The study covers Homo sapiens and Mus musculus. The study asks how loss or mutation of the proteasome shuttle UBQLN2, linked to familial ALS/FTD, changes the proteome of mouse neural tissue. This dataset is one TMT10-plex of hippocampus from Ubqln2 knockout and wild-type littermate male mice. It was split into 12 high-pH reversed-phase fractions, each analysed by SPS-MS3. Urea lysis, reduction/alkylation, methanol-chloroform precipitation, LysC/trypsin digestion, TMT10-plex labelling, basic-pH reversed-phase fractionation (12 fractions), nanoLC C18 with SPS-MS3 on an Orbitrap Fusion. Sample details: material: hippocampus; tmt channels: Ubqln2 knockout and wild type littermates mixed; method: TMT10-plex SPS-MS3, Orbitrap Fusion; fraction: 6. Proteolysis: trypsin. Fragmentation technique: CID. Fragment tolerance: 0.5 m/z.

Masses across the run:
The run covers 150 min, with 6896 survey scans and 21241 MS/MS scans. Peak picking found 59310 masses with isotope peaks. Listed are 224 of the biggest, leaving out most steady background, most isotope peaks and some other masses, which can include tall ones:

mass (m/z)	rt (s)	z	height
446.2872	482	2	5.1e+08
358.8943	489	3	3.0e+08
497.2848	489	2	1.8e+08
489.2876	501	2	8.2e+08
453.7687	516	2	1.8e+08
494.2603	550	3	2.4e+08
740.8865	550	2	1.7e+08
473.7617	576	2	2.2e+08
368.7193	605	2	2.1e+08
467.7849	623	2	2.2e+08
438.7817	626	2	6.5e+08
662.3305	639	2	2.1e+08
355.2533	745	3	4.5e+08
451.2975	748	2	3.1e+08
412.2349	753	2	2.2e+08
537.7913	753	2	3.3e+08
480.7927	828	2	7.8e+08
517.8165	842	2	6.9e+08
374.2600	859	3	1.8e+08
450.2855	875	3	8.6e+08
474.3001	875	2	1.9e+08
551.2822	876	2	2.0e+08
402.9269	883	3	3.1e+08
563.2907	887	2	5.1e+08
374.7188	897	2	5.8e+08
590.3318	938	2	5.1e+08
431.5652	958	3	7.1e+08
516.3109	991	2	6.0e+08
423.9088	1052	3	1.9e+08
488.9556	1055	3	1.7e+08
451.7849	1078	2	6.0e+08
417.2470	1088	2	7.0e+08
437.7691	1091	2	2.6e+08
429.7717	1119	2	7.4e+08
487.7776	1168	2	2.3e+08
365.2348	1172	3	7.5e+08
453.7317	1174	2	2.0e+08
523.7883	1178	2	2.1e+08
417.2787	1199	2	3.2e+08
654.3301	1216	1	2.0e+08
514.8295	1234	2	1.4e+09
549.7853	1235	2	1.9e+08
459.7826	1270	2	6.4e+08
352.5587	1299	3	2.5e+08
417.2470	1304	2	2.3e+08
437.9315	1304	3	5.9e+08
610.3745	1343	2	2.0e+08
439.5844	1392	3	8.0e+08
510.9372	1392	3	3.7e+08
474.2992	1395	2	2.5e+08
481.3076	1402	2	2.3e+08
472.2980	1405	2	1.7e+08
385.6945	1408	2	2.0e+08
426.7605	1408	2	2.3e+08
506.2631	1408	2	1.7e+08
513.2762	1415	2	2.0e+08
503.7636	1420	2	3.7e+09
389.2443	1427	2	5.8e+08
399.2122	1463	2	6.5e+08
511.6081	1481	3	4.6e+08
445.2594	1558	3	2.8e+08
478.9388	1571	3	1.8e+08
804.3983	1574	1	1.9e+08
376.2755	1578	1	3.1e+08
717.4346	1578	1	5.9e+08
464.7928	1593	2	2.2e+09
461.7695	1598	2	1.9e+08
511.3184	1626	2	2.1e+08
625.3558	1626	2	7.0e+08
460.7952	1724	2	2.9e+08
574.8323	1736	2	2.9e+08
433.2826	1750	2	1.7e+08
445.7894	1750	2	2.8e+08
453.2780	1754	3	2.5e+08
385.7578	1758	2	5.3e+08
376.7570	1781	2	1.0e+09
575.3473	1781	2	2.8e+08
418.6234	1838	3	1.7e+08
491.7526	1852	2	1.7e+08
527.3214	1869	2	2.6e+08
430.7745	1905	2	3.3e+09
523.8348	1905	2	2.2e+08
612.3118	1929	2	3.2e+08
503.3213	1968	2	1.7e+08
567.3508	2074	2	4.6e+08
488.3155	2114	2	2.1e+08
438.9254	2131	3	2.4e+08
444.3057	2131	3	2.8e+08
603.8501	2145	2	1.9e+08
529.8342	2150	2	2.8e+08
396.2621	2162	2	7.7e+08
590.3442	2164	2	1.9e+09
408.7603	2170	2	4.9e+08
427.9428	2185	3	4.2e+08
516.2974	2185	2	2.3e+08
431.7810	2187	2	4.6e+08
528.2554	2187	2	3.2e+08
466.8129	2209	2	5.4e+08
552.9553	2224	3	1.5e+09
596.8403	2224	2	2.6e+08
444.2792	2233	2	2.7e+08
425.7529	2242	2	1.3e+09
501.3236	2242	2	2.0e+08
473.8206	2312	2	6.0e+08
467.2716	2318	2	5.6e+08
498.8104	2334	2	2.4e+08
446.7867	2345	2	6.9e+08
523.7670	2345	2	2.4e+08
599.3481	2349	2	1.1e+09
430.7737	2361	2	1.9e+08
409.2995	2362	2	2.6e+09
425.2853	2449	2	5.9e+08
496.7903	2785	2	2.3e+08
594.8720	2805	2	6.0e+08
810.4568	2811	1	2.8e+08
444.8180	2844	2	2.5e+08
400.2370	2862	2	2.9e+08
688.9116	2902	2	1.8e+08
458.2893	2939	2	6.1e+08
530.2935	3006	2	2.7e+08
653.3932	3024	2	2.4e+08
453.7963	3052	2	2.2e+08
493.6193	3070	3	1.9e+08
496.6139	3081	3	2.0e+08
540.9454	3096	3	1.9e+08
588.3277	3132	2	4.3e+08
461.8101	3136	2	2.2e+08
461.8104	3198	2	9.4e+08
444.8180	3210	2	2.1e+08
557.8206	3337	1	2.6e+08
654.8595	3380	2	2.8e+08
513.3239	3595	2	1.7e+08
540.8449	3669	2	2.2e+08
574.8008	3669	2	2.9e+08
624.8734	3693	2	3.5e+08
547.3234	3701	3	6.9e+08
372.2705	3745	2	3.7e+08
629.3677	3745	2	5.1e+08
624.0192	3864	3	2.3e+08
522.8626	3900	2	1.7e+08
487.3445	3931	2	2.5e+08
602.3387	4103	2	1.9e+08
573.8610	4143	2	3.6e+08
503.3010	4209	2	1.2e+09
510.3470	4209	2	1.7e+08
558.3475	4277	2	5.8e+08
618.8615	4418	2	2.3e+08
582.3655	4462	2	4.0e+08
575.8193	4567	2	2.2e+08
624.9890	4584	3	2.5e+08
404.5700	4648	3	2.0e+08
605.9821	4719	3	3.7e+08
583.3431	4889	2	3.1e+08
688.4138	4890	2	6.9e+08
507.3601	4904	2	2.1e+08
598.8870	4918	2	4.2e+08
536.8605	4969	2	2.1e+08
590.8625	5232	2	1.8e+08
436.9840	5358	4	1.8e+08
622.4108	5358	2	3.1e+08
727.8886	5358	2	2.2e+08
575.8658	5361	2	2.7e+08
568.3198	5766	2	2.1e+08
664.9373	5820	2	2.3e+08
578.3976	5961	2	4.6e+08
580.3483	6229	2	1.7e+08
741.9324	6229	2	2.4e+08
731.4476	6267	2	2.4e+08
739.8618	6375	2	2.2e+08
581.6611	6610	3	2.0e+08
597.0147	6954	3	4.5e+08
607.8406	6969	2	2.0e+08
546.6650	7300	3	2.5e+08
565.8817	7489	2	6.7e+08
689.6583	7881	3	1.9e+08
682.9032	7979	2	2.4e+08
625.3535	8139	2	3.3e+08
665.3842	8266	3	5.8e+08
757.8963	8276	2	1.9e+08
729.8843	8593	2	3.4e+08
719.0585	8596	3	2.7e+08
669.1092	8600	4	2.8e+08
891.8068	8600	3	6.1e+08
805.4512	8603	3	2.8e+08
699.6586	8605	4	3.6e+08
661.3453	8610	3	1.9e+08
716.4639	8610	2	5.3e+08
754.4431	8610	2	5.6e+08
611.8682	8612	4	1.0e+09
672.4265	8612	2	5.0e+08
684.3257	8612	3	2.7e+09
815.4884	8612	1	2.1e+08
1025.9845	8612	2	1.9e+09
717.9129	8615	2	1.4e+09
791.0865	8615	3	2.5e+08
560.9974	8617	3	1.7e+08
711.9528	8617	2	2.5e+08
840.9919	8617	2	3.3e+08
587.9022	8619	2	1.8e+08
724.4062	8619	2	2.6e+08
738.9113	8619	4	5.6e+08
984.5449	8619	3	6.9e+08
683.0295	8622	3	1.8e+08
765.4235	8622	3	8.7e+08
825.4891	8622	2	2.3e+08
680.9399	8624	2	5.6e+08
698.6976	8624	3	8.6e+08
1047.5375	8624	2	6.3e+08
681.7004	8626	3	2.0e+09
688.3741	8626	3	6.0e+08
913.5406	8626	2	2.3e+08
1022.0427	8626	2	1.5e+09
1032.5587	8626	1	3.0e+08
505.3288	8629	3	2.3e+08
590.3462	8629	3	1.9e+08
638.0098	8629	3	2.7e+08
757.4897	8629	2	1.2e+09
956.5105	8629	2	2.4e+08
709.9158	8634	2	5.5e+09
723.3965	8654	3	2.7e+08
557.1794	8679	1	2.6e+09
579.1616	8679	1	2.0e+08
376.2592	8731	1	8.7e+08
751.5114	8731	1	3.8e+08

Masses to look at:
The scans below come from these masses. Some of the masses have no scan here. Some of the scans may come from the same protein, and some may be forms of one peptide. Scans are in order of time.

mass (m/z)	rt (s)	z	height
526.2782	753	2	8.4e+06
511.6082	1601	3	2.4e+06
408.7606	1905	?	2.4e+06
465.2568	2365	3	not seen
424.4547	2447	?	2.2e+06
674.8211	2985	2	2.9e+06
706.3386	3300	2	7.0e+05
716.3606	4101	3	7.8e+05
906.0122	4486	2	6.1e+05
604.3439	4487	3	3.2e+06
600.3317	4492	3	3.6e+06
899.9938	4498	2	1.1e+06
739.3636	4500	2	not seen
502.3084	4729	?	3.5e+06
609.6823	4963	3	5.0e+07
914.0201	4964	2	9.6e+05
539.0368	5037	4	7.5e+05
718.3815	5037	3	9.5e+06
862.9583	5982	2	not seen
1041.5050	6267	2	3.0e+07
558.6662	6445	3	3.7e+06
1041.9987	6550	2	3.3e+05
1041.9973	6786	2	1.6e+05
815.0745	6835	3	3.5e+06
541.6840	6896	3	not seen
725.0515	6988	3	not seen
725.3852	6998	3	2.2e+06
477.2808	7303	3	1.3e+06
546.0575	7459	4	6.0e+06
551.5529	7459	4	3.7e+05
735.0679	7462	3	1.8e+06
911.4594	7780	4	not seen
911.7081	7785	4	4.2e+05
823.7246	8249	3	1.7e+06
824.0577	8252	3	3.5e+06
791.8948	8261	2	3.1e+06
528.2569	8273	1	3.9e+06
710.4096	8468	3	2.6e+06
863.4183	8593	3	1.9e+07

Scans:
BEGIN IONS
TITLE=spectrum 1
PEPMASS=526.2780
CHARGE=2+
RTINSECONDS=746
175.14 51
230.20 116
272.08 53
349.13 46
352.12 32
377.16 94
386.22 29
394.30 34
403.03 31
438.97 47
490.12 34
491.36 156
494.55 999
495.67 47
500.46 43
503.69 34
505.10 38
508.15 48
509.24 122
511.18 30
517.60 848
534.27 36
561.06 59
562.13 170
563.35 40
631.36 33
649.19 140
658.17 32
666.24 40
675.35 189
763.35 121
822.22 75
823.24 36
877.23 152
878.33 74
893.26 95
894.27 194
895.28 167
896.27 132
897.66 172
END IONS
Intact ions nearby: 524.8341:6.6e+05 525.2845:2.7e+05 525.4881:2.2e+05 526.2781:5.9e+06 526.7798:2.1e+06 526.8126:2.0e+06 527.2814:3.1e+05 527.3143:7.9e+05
Proposed peptide: [TMT6plex]-FNASNNR (prob. 99%)
Protein: MKIAA0044 protein (Ppp2r5c, Q6ZQK4)
Peak labels: 175.14 y1; 403.03 y3; 490.12 y4; 561.06 y5; 675.35 y6; 377.16 b1; 491.36 b2; 562.13 b3; 649.19 b4; 763.35 b5; 877.23 b6; 386.22 y3-NH3; 658.17 y6-NH3; 631.36 b4-H2O; 349.13 a1; 534.27 a3; 517.60 p-H2O(2+); 878.33 b6+i

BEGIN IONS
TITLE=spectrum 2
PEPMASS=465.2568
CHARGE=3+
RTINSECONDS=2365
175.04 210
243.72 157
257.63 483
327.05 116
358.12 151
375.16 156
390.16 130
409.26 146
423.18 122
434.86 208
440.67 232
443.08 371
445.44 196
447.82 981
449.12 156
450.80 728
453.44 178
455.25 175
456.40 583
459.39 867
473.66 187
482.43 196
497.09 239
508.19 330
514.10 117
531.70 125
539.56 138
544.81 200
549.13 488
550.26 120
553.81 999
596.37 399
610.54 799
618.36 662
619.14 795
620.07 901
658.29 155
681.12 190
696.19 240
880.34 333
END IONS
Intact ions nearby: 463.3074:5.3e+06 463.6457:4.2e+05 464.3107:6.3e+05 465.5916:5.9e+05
Proposed peptide: [TMT6plex]-QRPSFTC[Carbamidomethyl]LR (prob. 99%)
Protein: Tyrosine-protein kinase receptor TYRO3 (Tyro3, P55144)
Peak labels: 175.04 y1; 549.13 y4; 696.19 y5; 880.34 y7; 440.67 y7(2+); 358.12 b1; 514.10 b2; 257.63 b2(2+); 423.18 b5(2+); 473.66 b6(2+); 553.81 b7(2+); 610.54 b8(2+); 497.09 b2-NH3; 544.81 b7-H2O(2+); 459.39 p-H2O(3+); 550.26 y4+i

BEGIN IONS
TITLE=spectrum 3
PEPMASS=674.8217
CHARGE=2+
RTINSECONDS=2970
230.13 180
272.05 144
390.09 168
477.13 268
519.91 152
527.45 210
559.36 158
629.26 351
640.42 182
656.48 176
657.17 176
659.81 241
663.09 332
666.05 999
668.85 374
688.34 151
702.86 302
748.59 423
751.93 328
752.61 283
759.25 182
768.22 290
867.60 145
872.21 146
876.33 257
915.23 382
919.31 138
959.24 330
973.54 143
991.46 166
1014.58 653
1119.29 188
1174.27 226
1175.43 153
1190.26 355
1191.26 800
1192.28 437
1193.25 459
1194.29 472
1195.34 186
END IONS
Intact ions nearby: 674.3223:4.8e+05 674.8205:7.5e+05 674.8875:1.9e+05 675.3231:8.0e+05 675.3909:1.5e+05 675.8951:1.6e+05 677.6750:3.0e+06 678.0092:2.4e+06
Proposed peptide: [TMT6plex]-C[Carbamidomethyl]SYQFVC[Carbamidomethyl]R (prob. 99%)
Protein: Adenylate cyclase type 1 (Adcy1, O88444)
Peak labels: 872.21 y6; 959.24 y7; 390.09 b1; 477.13 b2; 640.42 b3; 768.22 b4; 915.23 b5; 1014.58 b6; 1174.27 b7; 666.05 p-H2O(2+); 1175.43 b7+i

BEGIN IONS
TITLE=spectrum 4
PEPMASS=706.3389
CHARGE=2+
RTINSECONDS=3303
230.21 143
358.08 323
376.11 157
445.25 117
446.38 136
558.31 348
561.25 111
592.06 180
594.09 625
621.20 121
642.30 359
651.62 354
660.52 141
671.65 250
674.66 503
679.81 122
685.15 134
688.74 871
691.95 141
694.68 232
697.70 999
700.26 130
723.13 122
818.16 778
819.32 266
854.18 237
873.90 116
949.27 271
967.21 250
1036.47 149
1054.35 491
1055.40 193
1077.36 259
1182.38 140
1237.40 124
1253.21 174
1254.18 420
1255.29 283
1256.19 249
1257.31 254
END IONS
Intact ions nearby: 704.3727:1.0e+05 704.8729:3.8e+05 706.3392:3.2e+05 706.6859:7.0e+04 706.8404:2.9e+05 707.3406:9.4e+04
Proposed peptide: [TMT6plex]-QSLMEMQC[Carbamidomethyl]R (prob. 99%)
Protein: Optineurin (Optn, Q8K3K8)
Peak labels: 594.09 y4; 723.13 y5; 854.18 y6; 967.21 y7; 1054.35 y8; 358.08 b1; 445.25 b2; 558.31 b3; 818.16 b5; 1077.36 b7; 1237.40 b8; 949.27 b6 or y7-H2O; 819.32 b5+i; 1055.40 y8+i

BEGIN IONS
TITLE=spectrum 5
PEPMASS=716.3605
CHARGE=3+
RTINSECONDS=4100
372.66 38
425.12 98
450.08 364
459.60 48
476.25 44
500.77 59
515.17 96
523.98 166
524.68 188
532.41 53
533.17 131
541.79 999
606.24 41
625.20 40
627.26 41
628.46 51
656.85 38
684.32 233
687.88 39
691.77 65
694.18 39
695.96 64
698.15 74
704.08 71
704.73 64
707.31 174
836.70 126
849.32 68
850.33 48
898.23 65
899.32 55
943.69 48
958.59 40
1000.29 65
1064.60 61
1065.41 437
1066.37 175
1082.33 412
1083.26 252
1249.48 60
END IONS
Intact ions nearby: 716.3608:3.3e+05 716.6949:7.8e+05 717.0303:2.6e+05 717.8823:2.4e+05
Proposed peptide: [TMT6plex]-TVTSSGSSEPSPPEVDVSR (prob. 90%)
Protein: F-box only protein 38 (Fbxo38, Q8BMI0)
Peak labels: 476.25 y4; 704.08 y6; 898.23 y8; 450.08 y8(2+); 1082.33 y10; 541.79 y10(2+); 606.24 y11(2+); 849.32 b7; 425.12 b7(2+); 1065.41 b9; 1249.48 b11; 625.20 b11(2+); 836.70 b15(2+); 684.32 y13-H2O(2+); 523.98 b9-H2O(2+); 850.33 b7+i; 1066.37 b9+i; 1083.26 y10+i

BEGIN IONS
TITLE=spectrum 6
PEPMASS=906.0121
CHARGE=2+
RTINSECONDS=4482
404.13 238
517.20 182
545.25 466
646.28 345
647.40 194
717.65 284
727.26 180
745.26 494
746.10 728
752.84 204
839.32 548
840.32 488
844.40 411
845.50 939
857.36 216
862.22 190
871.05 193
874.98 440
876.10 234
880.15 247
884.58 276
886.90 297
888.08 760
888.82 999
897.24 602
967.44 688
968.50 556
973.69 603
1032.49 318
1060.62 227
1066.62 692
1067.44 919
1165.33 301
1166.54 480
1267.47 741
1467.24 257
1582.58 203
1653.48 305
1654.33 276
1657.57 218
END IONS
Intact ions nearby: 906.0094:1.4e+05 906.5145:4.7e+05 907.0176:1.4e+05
Proposed peptide: [TMT6plex]-N[Deamidated]SLTVVQSSTSTK[TMT6plex] (prob. 90%)
Protein: MKIAA0044 protein (Ppp2r5c, Q6ZQK4)
Peak labels: 839.32 y6; 967.44 y7; 1066.62 y8; 545.25 b3; 646.28 b4; 745.26 b5; 844.40 b6; 727.26 b5-H2O; 404.13 a2; 517.20 a3; 897.24 p-H2O(2+); 647.40 b4+i

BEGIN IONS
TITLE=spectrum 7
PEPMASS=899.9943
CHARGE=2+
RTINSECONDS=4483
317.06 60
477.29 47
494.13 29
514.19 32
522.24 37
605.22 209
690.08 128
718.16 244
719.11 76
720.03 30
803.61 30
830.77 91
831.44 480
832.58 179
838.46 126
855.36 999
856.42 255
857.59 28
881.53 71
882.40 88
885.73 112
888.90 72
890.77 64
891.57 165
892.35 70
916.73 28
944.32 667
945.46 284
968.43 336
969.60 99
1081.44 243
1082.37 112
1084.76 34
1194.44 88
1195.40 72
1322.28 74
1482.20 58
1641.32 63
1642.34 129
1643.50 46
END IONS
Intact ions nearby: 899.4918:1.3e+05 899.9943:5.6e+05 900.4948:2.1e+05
Proposed peptide: [TMT6plex]-SC[Carbamidomethyl]QIIIPQNQVNR (prob. 99%)
Protein: Rab GDP dissociation inhibitor alpha (Gdi1, P50396) (or a close relative)
Peak labels: 855.36 y7; 968.43 y8; 1081.44 y9; 1194.44 y10; 317.06 b1; 477.29 b2; 605.22 b3; 718.16 b4; 831.44 b5; 944.32 b6; 690.08 a4; 890.77 p-H2O(2+); 719.11 b4+i; 832.58 b5+i; 856.42 y7+i; 945.46 b6+i; 969.60 y8+i; 1082.37 y9+i; 1195.40 y10+i

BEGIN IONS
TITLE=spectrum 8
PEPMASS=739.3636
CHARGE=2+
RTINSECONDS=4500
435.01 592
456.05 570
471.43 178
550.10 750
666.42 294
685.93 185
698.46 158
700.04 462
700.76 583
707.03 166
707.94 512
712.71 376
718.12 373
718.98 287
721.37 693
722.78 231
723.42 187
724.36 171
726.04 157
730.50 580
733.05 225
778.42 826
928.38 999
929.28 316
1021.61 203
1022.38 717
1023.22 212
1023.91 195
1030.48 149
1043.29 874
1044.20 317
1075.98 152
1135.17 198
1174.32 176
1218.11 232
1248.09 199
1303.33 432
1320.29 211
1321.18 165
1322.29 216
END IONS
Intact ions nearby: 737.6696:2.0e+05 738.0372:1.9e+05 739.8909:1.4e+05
Proposed peptide: [TMT6plex]-LQNDLDDMER (prob. 99%)
Protein: Coiled-coil domain-containing protein 136 (Ccdc136, Q3TVA9)
Peak labels: 435.01 y3; 550.10 y4; 778.42 y6; 1135.17 y9; 700.04 b4; 928.38 b6; 1043.29 b7; 1174.32 b8; 1303.33 b9; 730.50 p-H2O(2+); 929.28 b6+i; 1044.20 b7+i

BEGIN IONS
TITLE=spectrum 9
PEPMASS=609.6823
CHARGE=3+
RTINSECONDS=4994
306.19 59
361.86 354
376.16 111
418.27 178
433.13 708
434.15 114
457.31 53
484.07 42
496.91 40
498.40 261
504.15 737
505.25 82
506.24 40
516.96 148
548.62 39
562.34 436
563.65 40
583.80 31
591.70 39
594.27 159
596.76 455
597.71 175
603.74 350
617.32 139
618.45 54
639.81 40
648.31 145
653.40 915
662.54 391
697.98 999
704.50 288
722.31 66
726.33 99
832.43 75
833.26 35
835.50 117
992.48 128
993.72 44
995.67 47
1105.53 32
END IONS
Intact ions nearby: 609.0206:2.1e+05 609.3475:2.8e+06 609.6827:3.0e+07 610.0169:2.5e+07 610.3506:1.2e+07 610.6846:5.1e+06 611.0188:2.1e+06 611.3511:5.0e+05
Proposed peptide: [TMT6plex]-GAVHQLC[Carbamidomethyl]QSLAGK[TMT6plex] (prob. 99%)
Protein: Dihydropteridine reductase (Qdpr, Q8BVI4)
Peak labels: 376.16 y1; 433.13 y2; 504.15 y3; 617.32 y4; 704.50 y5; 832.43 y6; 992.48 y7; 496.91 y7(2+); 457.31 b3; 594.27 b4; 722.31 b5; 361.86 b5(2+); 835.50 b6; 418.27 b6(2+); 498.40 b7(2+); 562.34 b8(2+); 662.54 b10(2+); 697.98 b11(2+); 596.76 b9-H2O(2+); 653.40 b10-H2O(2+); 726.33 b12(2+) or y11-H2O(2+); 603.74 p-H2O(3+); 434.15 y2+i; 505.25 y3+i; 618.45 y4+i; 833.26 y6+i

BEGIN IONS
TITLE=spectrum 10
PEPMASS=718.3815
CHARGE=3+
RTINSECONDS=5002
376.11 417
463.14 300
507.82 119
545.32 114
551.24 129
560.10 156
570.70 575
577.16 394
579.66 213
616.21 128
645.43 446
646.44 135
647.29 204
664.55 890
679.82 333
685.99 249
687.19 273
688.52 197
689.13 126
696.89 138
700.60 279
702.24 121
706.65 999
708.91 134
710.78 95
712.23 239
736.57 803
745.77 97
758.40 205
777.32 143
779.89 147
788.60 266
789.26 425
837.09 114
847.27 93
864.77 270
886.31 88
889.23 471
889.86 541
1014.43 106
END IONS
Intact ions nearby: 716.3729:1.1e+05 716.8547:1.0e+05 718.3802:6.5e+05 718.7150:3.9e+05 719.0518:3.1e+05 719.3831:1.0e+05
Proposed peptide: [TMT6plex]-SDIAAAQQSGMSLSNSK[TMT6plex] (prob. 99%)
Protein: Septin 8 (Septin8, B1AQZ0)
Peak labels: 376.11 y1; 463.14 y2; 577.16 y3; 777.32 y5; 545.32 b3; 616.21 b4; 687.19 b5; 758.40 b6; 886.31 b7; 1014.43 b8; 507.82 b8(2+); 551.24 b9(2+); 579.66 b10(2+); 645.43 b11(2+); 745.77 b13(2+); 789.26 b14(2+); 889.86 b16(2+); 560.10 y3-NH3; 647.29 y4-NH3; 847.27 y6-NH3; 679.82 b12-H2O(2+); 736.57 b13-H2O(2+); 779.89 b14-H2O(2+); 570.70 y9(2+) or b10-H2O(2+); 689.13 b12(2+) or y11-H2O(2+)

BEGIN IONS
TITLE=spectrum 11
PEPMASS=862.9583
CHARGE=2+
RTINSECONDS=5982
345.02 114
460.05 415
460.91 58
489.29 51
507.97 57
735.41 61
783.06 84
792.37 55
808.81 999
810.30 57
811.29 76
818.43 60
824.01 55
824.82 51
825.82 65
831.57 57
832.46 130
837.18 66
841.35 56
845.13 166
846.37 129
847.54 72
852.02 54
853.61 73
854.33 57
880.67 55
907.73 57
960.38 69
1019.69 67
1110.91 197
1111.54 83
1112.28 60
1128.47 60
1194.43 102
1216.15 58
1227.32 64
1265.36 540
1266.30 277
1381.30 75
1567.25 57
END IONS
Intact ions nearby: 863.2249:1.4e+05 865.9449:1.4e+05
Proposed peptide: [TMT6plex]-DN[Deamidated]AGAATEEFIK[TMT6plex] (prob. 95%)
Protein: Fructose-bisphosphate aldolase C (Aldoc, P05063)
Peak labels: 489.29 y2; 1194.43 y9; 1265.36 y10; 345.02 b1; 460.05 b2; 960.38 b8; 460.91 b2+i; 1266.30 y10+i

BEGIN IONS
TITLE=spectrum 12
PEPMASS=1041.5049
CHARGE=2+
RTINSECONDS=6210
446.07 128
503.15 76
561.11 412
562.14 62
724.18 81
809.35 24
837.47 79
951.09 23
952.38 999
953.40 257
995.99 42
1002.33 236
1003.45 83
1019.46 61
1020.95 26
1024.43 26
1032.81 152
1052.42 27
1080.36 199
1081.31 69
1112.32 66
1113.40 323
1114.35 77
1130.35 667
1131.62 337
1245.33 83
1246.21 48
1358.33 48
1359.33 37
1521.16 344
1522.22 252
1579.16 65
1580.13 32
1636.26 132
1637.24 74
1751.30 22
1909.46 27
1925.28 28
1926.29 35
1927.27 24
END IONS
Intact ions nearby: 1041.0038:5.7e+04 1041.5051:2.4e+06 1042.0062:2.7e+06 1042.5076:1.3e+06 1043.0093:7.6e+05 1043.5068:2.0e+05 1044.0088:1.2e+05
Proposed peptide: [TMT6plex]-TDDYLDQPC[Carbamidomethyl]LETINR (prob. 99%)
Protein: Rab GDP dissociation inhibitor alpha (Gdi1, P50396)
Peak labels: 503.15 y4; 1002.33 y8; 1130.35 y9; 1245.33 y10; 1358.33 y11; 446.07 b2; 561.11 b3; 724.18 b4; 837.47 b5; 952.38 b6; 1080.36 b7; 1112.32 y9-H2O; 1113.40 y9-NH3; 809.35 a5; 1052.42 a7; 562.14 b3+i; 953.40 b6+i; 1003.45 y8+i; 1081.31 b7+i; 1114.35 y9-NH3+i; 1246.21 y10+i; 1359.33 y11+i

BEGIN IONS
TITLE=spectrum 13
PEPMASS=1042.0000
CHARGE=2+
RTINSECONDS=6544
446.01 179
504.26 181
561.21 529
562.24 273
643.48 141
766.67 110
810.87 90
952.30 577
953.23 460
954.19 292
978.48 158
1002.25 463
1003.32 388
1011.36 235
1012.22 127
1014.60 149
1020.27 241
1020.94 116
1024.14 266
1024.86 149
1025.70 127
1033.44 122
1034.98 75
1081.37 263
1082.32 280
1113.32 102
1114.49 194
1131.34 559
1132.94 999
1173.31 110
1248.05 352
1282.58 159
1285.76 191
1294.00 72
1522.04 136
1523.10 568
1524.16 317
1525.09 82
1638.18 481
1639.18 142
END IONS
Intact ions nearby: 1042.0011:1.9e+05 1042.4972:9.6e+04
Proposed peptide: [TMT6plex]-TDDYLDQ[Deamidated]PC[Carbamidomethyl]LETINR (prob. 15%); else [TMT6plex]-TDDYLDQPC[Carbamidomethyl]LETIN[Deamidated]R (prob. 10%)
Positional isomers that this scan does not fully resolve.
Protein: Rab GDP dissociation inhibitor alpha (Gdi1, P50396), if the peptide is right
Peak labels under the best match: 1002.25 y8; 1131.34 y9; 446.01 b2; 561.21 b3; 952.30 b6; 1081.37 b7; 1113.32 y9-H2O; 1114.49 y9-NH3

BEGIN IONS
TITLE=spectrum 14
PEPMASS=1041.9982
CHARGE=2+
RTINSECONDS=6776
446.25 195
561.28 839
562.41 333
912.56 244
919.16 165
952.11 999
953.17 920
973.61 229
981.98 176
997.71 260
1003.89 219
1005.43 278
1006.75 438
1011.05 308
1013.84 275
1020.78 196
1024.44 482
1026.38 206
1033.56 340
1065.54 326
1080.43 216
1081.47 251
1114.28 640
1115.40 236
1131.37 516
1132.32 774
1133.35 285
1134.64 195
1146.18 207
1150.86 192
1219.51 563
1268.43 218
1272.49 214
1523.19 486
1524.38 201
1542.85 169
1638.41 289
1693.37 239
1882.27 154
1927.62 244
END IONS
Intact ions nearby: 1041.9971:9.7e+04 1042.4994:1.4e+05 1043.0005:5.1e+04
Proposed peptide: unidentified

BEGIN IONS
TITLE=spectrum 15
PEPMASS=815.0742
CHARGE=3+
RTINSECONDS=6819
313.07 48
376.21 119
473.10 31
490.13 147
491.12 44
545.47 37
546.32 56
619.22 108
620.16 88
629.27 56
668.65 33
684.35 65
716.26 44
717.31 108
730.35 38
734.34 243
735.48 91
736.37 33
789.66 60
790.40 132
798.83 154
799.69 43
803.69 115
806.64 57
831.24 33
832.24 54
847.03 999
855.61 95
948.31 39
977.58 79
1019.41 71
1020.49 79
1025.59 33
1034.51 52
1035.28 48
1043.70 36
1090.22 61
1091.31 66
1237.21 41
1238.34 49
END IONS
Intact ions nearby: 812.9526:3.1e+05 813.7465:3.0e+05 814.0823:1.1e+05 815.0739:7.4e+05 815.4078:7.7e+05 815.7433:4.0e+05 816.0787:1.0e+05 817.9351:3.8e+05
Proposed peptide: [TMT6plex]-AQEATTGMAFEETIDENK[TMT6plex] (prob. 99%)
Protein: 17S U2 SnRNP complex component HTATSF1 (Htatsf1, Q8BGC0)
Peak labels: 376.21 y1; 490.13 y2; 619.22 y3; 734.34 y4; 948.31 y6; 629.27 b4; 730.35 b5; 831.24 b6; 1019.41 b8; 798.83 b13(2+); 855.61 b14(2+); 977.58 b16(2+); 1034.51 b17(2+); 473.10 y2-NH3; 716.26 y4-H2O; 717.31 y4-NH3; 491.12 y2+i; 735.48 y4+i

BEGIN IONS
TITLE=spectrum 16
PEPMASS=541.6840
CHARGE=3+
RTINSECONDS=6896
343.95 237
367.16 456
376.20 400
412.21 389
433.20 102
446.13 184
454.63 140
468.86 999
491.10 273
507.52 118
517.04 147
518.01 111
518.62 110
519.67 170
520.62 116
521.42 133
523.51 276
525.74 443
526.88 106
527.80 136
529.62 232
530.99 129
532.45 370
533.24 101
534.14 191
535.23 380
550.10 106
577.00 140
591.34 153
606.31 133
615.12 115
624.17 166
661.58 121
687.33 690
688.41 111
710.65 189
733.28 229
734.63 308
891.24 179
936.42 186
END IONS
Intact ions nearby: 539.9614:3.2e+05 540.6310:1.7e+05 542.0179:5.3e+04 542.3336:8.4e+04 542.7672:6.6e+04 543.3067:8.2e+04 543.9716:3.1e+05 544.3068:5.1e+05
Proposed peptide: [TMT6plex]-RNPLLLPVDK[TMT6plex] (prob. 99%)
Protein: Son of sevenless homolog 2 (Sos2, Q02384)
Peak labels: 376.20 y1; 491.10 y2; 687.33 y4; 412.21 b5(2+); 936.42 b6; 468.86 b6(2+); 624.17 b9(2+); 688.41 y4+i

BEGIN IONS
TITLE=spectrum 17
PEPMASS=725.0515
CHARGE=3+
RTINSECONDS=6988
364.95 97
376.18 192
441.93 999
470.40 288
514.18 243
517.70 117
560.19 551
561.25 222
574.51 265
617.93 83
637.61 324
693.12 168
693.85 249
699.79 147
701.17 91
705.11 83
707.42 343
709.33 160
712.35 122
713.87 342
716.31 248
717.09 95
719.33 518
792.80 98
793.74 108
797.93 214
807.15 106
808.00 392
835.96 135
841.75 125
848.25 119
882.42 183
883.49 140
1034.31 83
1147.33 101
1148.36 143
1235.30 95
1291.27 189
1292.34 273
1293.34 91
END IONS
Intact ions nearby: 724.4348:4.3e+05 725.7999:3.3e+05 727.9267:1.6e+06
Proposed peptide: [TMT6plex]-GEETAMWISGPGPAPSK[TMT6plex] (prob. 99%)
Protein: cAMP and cAMP-inhibited cGMP 3',5'-cyclic phosphodiesterase 10A (Pde10a, Q8CA95)
Peak labels: 376.18 y1; 560.19 y3; 364.95 y5(2+); 882.42 y7; 441.93 y7(2+); 470.40 y8(2+); 514.18 y9(2+); 848.25 b6; 1034.31 b7; 1147.33 b8; 574.51 b8(2+); 617.93 b9(2+); 807.15 b14(2+); 637.61 b10-H2O(2+); 719.33 p-H2O(3+); 561.25 y3+i

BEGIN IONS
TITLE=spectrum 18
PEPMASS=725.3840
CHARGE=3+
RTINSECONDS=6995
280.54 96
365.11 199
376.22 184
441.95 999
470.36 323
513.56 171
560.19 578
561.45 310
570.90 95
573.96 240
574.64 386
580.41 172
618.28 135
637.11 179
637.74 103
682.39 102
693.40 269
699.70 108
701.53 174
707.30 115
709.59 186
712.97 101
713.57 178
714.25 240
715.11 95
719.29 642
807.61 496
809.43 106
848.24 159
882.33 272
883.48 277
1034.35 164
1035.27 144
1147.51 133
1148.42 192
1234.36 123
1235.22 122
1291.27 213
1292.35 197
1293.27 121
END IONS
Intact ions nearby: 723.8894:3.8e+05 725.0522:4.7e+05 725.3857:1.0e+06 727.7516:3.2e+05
Proposed peptide: [TMT6plex]-GEETAMWISGPGPAPSK[TMT6plex] as its M+1 isotope (prob. 99%)
Protein: cAMP and cAMP-inhibited cGMP 3',5'-cyclic phosphodiesterase 10A (Pde10a, Q8CA95)
Peak labels: 376.22 y1; 560.19 y3; 280.54 y3(2+); 882.33 y7; 441.95 y7(2+); 470.36 y8(2+); 513.56 y9(2+); 848.24 b6; 1034.35 b7; 1147.51 b8; 574.64 b8(2+); 1234.36 b9; 807.61 b14(2+); 714.25 b12-H2O(2+); 618.28 b9(2+) or a4; 719.29 p-H2O(3+)

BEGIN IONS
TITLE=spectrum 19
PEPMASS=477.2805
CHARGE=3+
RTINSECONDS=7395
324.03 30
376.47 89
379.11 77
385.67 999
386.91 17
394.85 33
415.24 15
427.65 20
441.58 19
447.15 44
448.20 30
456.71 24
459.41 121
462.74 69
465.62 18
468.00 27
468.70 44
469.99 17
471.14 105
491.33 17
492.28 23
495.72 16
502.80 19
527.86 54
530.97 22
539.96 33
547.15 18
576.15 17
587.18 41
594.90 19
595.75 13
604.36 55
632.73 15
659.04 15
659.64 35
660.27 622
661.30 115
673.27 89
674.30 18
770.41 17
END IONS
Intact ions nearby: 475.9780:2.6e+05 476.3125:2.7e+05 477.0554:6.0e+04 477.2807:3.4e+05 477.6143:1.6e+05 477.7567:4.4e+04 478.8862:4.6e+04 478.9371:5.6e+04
Proposed peptide: [TMT6plex]-WMIPPEAK[TMT6plex] (prob. 99%)
Protein: Isocitrate dehydrogenase [NAD] subunit alpha, mitochondrial (Idh3a, Q9D6R2)
Peak labels: 447.15 y2; 673.27 y4; 385.67 y5(2+); 660.27 b3; 379.11 b4(2+); 492.28 b6(2+); 527.86 b7(2+); 376.47 y1 or y5-H2O(2+); 471.14 p-H2O(3+); 661.30 b3+i; 674.30 y4+i

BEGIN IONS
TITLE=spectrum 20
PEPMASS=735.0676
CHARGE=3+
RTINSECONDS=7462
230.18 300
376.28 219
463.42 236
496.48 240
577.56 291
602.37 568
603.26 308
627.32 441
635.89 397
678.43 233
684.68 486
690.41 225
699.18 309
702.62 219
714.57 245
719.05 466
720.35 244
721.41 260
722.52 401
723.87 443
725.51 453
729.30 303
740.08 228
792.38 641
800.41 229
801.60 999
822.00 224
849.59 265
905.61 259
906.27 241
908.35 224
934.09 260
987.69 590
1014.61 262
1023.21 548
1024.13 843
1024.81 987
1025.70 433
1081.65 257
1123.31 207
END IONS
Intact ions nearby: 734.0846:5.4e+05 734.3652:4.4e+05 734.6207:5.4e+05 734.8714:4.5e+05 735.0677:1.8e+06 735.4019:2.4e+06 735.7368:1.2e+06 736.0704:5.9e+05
Proposed peptide: [TMT6plex]-YIAIASTTVETAEPEK[TMT6plex] plus a sodium ion in place of a proton (+21.982 Da), site not determined (prob. 90%)
Protein: Rab GDP dissociation inhibitor alpha (Gdi1, P50396)
Peak labels: 376.28 y1; 602.37 y3; 463.42 y6(2+); 678.43 y10(2+); 849.59 y14(2+); 906.27 y15(2+); 801.60 b13(2+); 908.35 y6-NH3; 792.38 b13-H2O(2+); 905.61 b15-H2O(2+); 577.56 y8(2+) or b3; 690.41 b4 or b11(2+); 729.30 p-H2O(3+)

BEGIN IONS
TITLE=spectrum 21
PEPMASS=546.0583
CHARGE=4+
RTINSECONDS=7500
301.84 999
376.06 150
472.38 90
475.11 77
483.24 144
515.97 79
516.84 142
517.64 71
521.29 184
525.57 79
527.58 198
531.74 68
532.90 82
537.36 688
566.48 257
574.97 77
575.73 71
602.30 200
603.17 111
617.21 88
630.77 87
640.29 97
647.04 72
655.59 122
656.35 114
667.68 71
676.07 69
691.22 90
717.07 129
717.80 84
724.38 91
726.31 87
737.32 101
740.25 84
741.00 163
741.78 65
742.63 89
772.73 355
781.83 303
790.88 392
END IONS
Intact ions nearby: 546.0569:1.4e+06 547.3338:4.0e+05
Relative to scan 20, the neutral mass is about 21.98 Da lighter. Shared peaks include scan 20's y3. Shifted by that mass, divided by the ion's charge: that scan's b13(2+) to 790.88, y10(2+) to 667.68.
Proposed peptide: [TMT6plex]-YIAIASTTVETAEPEK[TMT6plex] (prob. 90%)
Protein: Rab GDP dissociation inhibitor alpha (Gdi1, P50396)
Peak labels: 602.30 y3; 301.84 y3(2+); 617.21 y9(2+); 667.68 y10(2+); 640.29 b10(2+); 726.31 b12(2+); 790.88 b13(2+); 717.07 b12-H2O(2+); 516.84 y7(2+) or b8-H2O(2+); 566.48 y8(2+) or b9-H2O(2+)

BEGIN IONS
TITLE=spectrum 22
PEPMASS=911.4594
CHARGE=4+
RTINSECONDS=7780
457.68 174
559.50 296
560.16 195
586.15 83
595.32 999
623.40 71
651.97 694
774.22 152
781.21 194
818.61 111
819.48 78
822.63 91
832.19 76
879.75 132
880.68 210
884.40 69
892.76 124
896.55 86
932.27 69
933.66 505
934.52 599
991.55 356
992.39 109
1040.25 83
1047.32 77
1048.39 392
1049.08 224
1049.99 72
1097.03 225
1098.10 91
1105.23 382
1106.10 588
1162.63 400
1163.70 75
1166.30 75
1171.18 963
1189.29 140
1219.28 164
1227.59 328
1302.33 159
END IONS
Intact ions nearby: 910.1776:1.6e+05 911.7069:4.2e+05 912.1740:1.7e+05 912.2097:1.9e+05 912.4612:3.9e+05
Proposed peptide: [TMT6plex]-GAESAESADAAIMNNDPNFTETIDESK[TMT6plex]K[TMT6plex] (prob. 90%)
Protein: Contactin-associated protein-like 2 (Cntnap2, Q9CPW0)
Peak labels: 991.55 y13(2+); 1048.39 y14(2+); 1105.23 y15(2+); 1171.18 y16(2+); 781.21 y16(3+); 1227.59 y17(2+); 818.61 y17(3+); 932.27 b8; 1047.32 b9; 1189.29 b11; 595.32 b11(2+); 1302.33 b12; 879.75 b16-H2O(2+); 774.22 b6 or b14(2+); 1097.03 y15-NH3(2+) or y15-H2O(2+)

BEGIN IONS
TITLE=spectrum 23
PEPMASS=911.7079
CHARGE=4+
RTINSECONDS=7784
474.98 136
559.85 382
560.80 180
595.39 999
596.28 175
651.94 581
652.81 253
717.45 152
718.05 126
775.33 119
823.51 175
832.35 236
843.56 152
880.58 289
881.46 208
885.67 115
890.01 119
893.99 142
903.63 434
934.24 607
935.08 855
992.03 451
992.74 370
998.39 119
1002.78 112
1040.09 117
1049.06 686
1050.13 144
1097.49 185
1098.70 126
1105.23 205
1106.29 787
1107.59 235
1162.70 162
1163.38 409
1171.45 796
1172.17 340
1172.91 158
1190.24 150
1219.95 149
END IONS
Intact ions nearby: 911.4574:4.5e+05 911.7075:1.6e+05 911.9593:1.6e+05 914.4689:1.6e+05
Proposed peptide: [TMT6plex]-GAESAESADAAIMNNDPNFTETIDESK[TMT6plex]K[TMT6plex] as its M+1 isotope (prob. 45%); else [TMT6plex]-GAESAESADAAIMNNDPN[Deamidated]FTETIDESK[TMT6plex]K[TMT6plex] (prob. 10%)
Protein: Contactin-associated protein-like 2 (Cntnap2, Q9CPW0), if the peptide is right
Peak labels under the best match: 885.67 y11(2+); 934.24 y12(2+); 1171.45 y16(2+) or b11-H2O

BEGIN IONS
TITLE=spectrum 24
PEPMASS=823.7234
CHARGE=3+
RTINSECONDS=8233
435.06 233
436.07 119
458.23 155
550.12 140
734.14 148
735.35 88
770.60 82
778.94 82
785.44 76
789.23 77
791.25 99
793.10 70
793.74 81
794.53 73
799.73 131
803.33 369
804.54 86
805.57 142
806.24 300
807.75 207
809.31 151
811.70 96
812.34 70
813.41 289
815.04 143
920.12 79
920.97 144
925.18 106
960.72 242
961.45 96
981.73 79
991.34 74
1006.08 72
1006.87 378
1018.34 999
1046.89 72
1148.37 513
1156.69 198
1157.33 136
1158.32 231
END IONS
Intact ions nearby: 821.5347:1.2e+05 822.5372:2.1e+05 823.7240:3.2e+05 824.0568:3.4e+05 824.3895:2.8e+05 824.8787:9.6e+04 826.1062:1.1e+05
Proposed peptide: [TMT6plex]-LDYLWAAQAEEERDDMER (prob. 90%)
Protein: Adenylate cyclase type 1 (Adcy1, O88444)
Peak labels: 435.06 y3; 550.12 y4; 925.18 y15(2+); 1006.87 y16(2+); 458.23 b2; 734.14 b4; 991.34 b6; 960.72 b14(2+); 1018.34 b15(2+); 1148.37 b17(2+); 803.33 y6-H2O

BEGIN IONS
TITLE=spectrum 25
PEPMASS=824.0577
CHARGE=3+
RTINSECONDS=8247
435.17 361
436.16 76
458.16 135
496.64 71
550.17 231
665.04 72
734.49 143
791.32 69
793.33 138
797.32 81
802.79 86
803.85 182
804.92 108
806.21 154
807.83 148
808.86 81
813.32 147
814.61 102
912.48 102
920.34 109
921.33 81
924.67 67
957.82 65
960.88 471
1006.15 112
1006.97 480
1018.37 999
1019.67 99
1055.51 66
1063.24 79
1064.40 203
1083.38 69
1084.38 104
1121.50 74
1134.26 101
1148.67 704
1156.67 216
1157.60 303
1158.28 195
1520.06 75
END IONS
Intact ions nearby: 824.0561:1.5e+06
Proposed peptide: [TMT6plex]-LDYLWAAQAEEERDDMER as its M+1 isotope (prob. 95%); else [TMT6plex]-LDYLWAAQ[Deamidated]AEEERDDMER (prob. 5%)
The extra dalton could be deamidation or an isotope peak.
Protein: Adenylate cyclase type 1 (Adcy1, O88444)
Peak labels under the best match: 435.17 y3; 550.17 y4; 665.04 y5; 924.67 y15(2+); 1006.15 y16(2+); 1064.40 y17(2+); 458.16 b2; 734.49 b4; 920.34 b5; 960.88 b14(2+); 1018.37 b15(2+); 1083.38 b16(2+); 436.16 y3+i; 921.33 b5+i

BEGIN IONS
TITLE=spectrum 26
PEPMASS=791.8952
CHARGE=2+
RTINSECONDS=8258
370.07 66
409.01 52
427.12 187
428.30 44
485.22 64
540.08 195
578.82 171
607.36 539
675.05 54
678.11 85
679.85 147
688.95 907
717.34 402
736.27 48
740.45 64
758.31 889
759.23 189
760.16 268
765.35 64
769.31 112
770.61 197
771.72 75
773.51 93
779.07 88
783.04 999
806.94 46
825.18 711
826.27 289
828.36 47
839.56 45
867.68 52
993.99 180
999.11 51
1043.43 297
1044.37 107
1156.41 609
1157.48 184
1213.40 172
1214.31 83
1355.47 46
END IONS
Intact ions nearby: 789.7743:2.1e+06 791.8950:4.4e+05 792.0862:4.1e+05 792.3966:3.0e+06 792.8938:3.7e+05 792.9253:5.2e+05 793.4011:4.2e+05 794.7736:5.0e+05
Proposed peptide: [TMT6plex]-AALDGTPGMIGYGM (prob. 90%)
Protein: Dihydropteridine reductase (Qdpr, Q8BVI4)
Peak labels: 370.07 y3; 427.12 y4; 540.08 y5; 825.18 y8; 485.22 b3; 758.31 b6; 1043.43 b9; 1156.41 b10; 1213.40 b11; 409.01 y4-H2O; 740.45 b6-H2O; 783.04 p-H2O(2+); 428.30 y4+i; 759.23 b6+i; 826.27 y8+i; 1044.37 b9+i; 1157.48 b10+i; 1214.31 b11+i

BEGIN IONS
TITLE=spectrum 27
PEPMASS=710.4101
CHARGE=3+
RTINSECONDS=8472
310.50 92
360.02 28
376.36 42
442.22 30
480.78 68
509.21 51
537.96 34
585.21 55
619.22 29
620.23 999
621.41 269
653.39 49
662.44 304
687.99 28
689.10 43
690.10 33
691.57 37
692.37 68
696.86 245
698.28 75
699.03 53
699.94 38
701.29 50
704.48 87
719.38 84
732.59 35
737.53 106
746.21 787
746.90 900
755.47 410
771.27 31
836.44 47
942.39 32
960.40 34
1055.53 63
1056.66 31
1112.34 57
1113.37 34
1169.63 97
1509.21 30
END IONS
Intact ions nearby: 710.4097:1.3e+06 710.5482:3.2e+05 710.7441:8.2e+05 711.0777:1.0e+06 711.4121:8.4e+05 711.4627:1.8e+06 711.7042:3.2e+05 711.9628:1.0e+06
Proposed peptide: [TMT6plex]-VLGGGGTGGGLGGPGSVPFK[TMT6plex] (prob. 90%)
Protein: Protocadherin 17 (Pcdh17, Q5HZI5)
Peak labels: 376.36 y1; 620.23 y3; 310.50 y3(2+); 719.38 y4; 960.40 y7; 480.78 y7(2+); 509.21 y8(2+); 537.96 y9(2+); 442.22 b2; 771.27 b7; 1055.53 b11; 1169.63 b13; 662.44 b15(2+); 755.47 b17(2+); 701.29 y4-H2O; 696.86 b16-H2O(2+); 746.21 b17-H2O(2+); 704.48 p-H2O(3+); 621.41 y3+i; 1056.66 b11+i

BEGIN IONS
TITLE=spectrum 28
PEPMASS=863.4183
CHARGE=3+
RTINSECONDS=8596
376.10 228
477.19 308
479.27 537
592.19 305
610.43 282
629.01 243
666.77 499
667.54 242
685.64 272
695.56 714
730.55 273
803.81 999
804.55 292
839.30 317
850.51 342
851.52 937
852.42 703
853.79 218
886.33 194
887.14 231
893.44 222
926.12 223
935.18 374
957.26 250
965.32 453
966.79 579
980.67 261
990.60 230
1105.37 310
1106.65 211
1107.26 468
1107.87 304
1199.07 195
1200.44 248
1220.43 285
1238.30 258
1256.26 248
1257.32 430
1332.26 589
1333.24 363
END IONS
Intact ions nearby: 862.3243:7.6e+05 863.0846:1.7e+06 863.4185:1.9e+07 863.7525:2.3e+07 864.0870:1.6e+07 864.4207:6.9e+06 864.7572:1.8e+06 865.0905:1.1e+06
Proposed peptide: [TMT6plex]-GEVNAADAFDIGSFDEEDTK[TMT6plex] (prob. 99%)
Protein: G protein-coupled receptor kinase 3 (Grk3, Q3UYH7) (or a close relative)
Peak labels: 376.10 y1; 477.19 y2; 592.19 y3; 850.51 y5; 965.32 y6; 685.64 y10(2+); 980.67 y16(2+); 886.33 b7; 957.26 b8; 610.43 b10(2+); 666.77 b11(2+); 695.56 b12(2+); 1107.26 b19(2+)

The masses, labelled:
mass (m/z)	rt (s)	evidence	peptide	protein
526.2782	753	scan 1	[TMT6plex]-FNASNNR	Ppp2r5c
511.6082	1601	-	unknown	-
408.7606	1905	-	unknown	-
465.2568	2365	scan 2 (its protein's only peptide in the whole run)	[TMT6plex]-QRPSFTC[Carbamidomethyl]LR	Tyro3 (rests on one peptide)
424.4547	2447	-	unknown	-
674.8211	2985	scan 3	[TMT6plex]-C[Carbamidomethyl]SYQFVC[Carbamidomethyl]R	Adcy1
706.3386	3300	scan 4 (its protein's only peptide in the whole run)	[TMT6plex]-QSLMEMQC[Carbamidomethyl]R	Optn (rests on one peptide)
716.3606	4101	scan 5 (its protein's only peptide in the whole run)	[TMT6plex]-TVTSSGSSEPSPPEVDVSR	Fbxo38 (rests on one peptide)
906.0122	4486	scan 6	[TMT6plex]-N[Deamidated]SLTVVQSSTSTK[TMT6plex]	Ppp2r5c
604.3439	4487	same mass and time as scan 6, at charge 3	[TMT6plex]-N[Deamidated]SLTVVQSSTSTK[TMT6plex]	Ppp2r5c
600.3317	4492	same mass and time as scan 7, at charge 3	[TMT6plex]-SC[Carbamidomethyl]QIIIPQNQVNR	Gdi1 (or a close relative)
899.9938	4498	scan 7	[TMT6plex]-SC[Carbamidomethyl]QIIIPQNQVNR	Gdi1 (or a close relative)
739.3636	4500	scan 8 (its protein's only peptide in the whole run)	[TMT6plex]-LQNDLDDMER	Ccdc136 (rests on one peptide)
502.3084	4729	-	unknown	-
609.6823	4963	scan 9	[TMT6plex]-GAVHQLC[Carbamidomethyl]QSLAGK[TMT6plex]	Qdpr
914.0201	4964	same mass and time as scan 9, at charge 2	[TMT6plex]-GAVHQLC[Carbamidomethyl]QSLAGK[TMT6plex]	Qdpr
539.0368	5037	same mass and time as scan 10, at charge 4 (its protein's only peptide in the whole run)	[TMT6plex]-SDIAAAQQSGMSLSNSK[TMT6plex]	Septin8 (rests on one peptide)
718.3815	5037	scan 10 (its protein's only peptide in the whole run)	[TMT6plex]-SDIAAAQQSGMSLSNSK[TMT6plex]	Septin8 (rests on one peptide)
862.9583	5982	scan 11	[TMT6plex]-DN[Deamidated]AGAATEEFIK[TMT6plex]	Aldoc
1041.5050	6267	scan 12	[TMT6plex]-TDDYLDQPC[Carbamidomethyl]LETINR	Gdi1
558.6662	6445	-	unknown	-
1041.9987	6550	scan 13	[TMT6plex]-TDDYLDQ[Deamidated]PC[Carbamidomethyl]LETINR (only a guess)	Gdi1, if the peptide is right
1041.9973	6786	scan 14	unknown	-
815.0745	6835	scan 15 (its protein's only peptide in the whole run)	[TMT6plex]-AQEATTGMAFEETIDENK[TMT6plex]	Htatsf1 (rests on one peptide)
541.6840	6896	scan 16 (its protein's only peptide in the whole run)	[TMT6plex]-RNPLLLPVDK[TMT6plex]	Sos2 (rests on one peptide)
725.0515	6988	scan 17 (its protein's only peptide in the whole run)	[TMT6plex]-GEETAMWISGPGPAPSK[TMT6plex]	Pde10a (rests on one peptide)
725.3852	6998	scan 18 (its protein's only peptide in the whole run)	[TMT6plex]-GEETAMWISGPGPAPSK[TMT6plex] as its M+1 isotope	Pde10a (rests on one peptide)
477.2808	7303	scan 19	[TMT6plex]-WMIPPEAK[TMT6plex]	Idh3a
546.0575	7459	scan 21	[TMT6plex]-YIAIASTTVETAEPEK[TMT6plex]	Gdi1
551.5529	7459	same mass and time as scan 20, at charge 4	[TMT6plex]-YIAIASTTVETAEPEK[TMT6plex] with a sodium ion in place of a proton (+21.982 Da); the site is not settled	Gdi1
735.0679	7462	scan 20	[TMT6plex]-YIAIASTTVETAEPEK[TMT6plex] + a sodium ion in place of a proton (+21.982 Da) (site open)	Gdi1
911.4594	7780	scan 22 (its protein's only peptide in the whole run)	[TMT6plex]-GAESAESADAAIMNNDPNFTETIDESK[TMT6plex]K[TMT6plex]	Cntnap2 (rests on one peptide)
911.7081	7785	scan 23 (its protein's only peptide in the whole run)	[TMT6plex]-GAESAESADAAIMNNDPNFTETIDESK[TMT6plex]K[TMT6plex] as its M+1 isotope (only a guess)	Cntnap2, if the peptide is right (rests on one peptide)
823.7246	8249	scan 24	[TMT6plex]-LDYLWAAQAEEERDDMER	Adcy1
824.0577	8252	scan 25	[TMT6plex]-LDYLWAAQAEEERDDMER as its M+1 isotope	Adcy1
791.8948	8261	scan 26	[TMT6plex]-AALDGTPGMIGYGM	Qdpr
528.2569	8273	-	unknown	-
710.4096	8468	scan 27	[TMT6plex]-VLGGGGTGGGLGGPGSVPFK[TMT6plex]	Pcdh17
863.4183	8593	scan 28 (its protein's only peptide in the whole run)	[TMT6plex]-GEVNAADAFDIGSFDEEDTK[TMT6plex]	Grk3 (or a close relative) (rests on one peptide)

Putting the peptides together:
- Scans 1 and 6: 2 peptides of MKIAA0044 protein (Ppp2r5c, Q6ZQK4). These scans cover residues 54-66 and 90-96 of its 458 residues.
- Scans 3, 24 and 25: 2 peptides of Adenylate cyclase type 1 (Adcy1, O88444). These scans cover residues 810-827 and 1030-1037 of its 1118 residues.
- Scans 7, 12, 20 and 21: 3 peptides of Rab GDP dissociation inhibitor alpha (Gdi1, P50396). These scans cover residues 194-208, 316-328 and 349-364 of its 447 residues. 1 of the peptides could also come from a close relative. Scan 13 may belong here too.
- Scans 9 and 26: 2 peptides of Dihydropteridine reductase (Qdpr, Q8BVI4). These scans cover residues 136-149 and 152-164 of its 241 residues.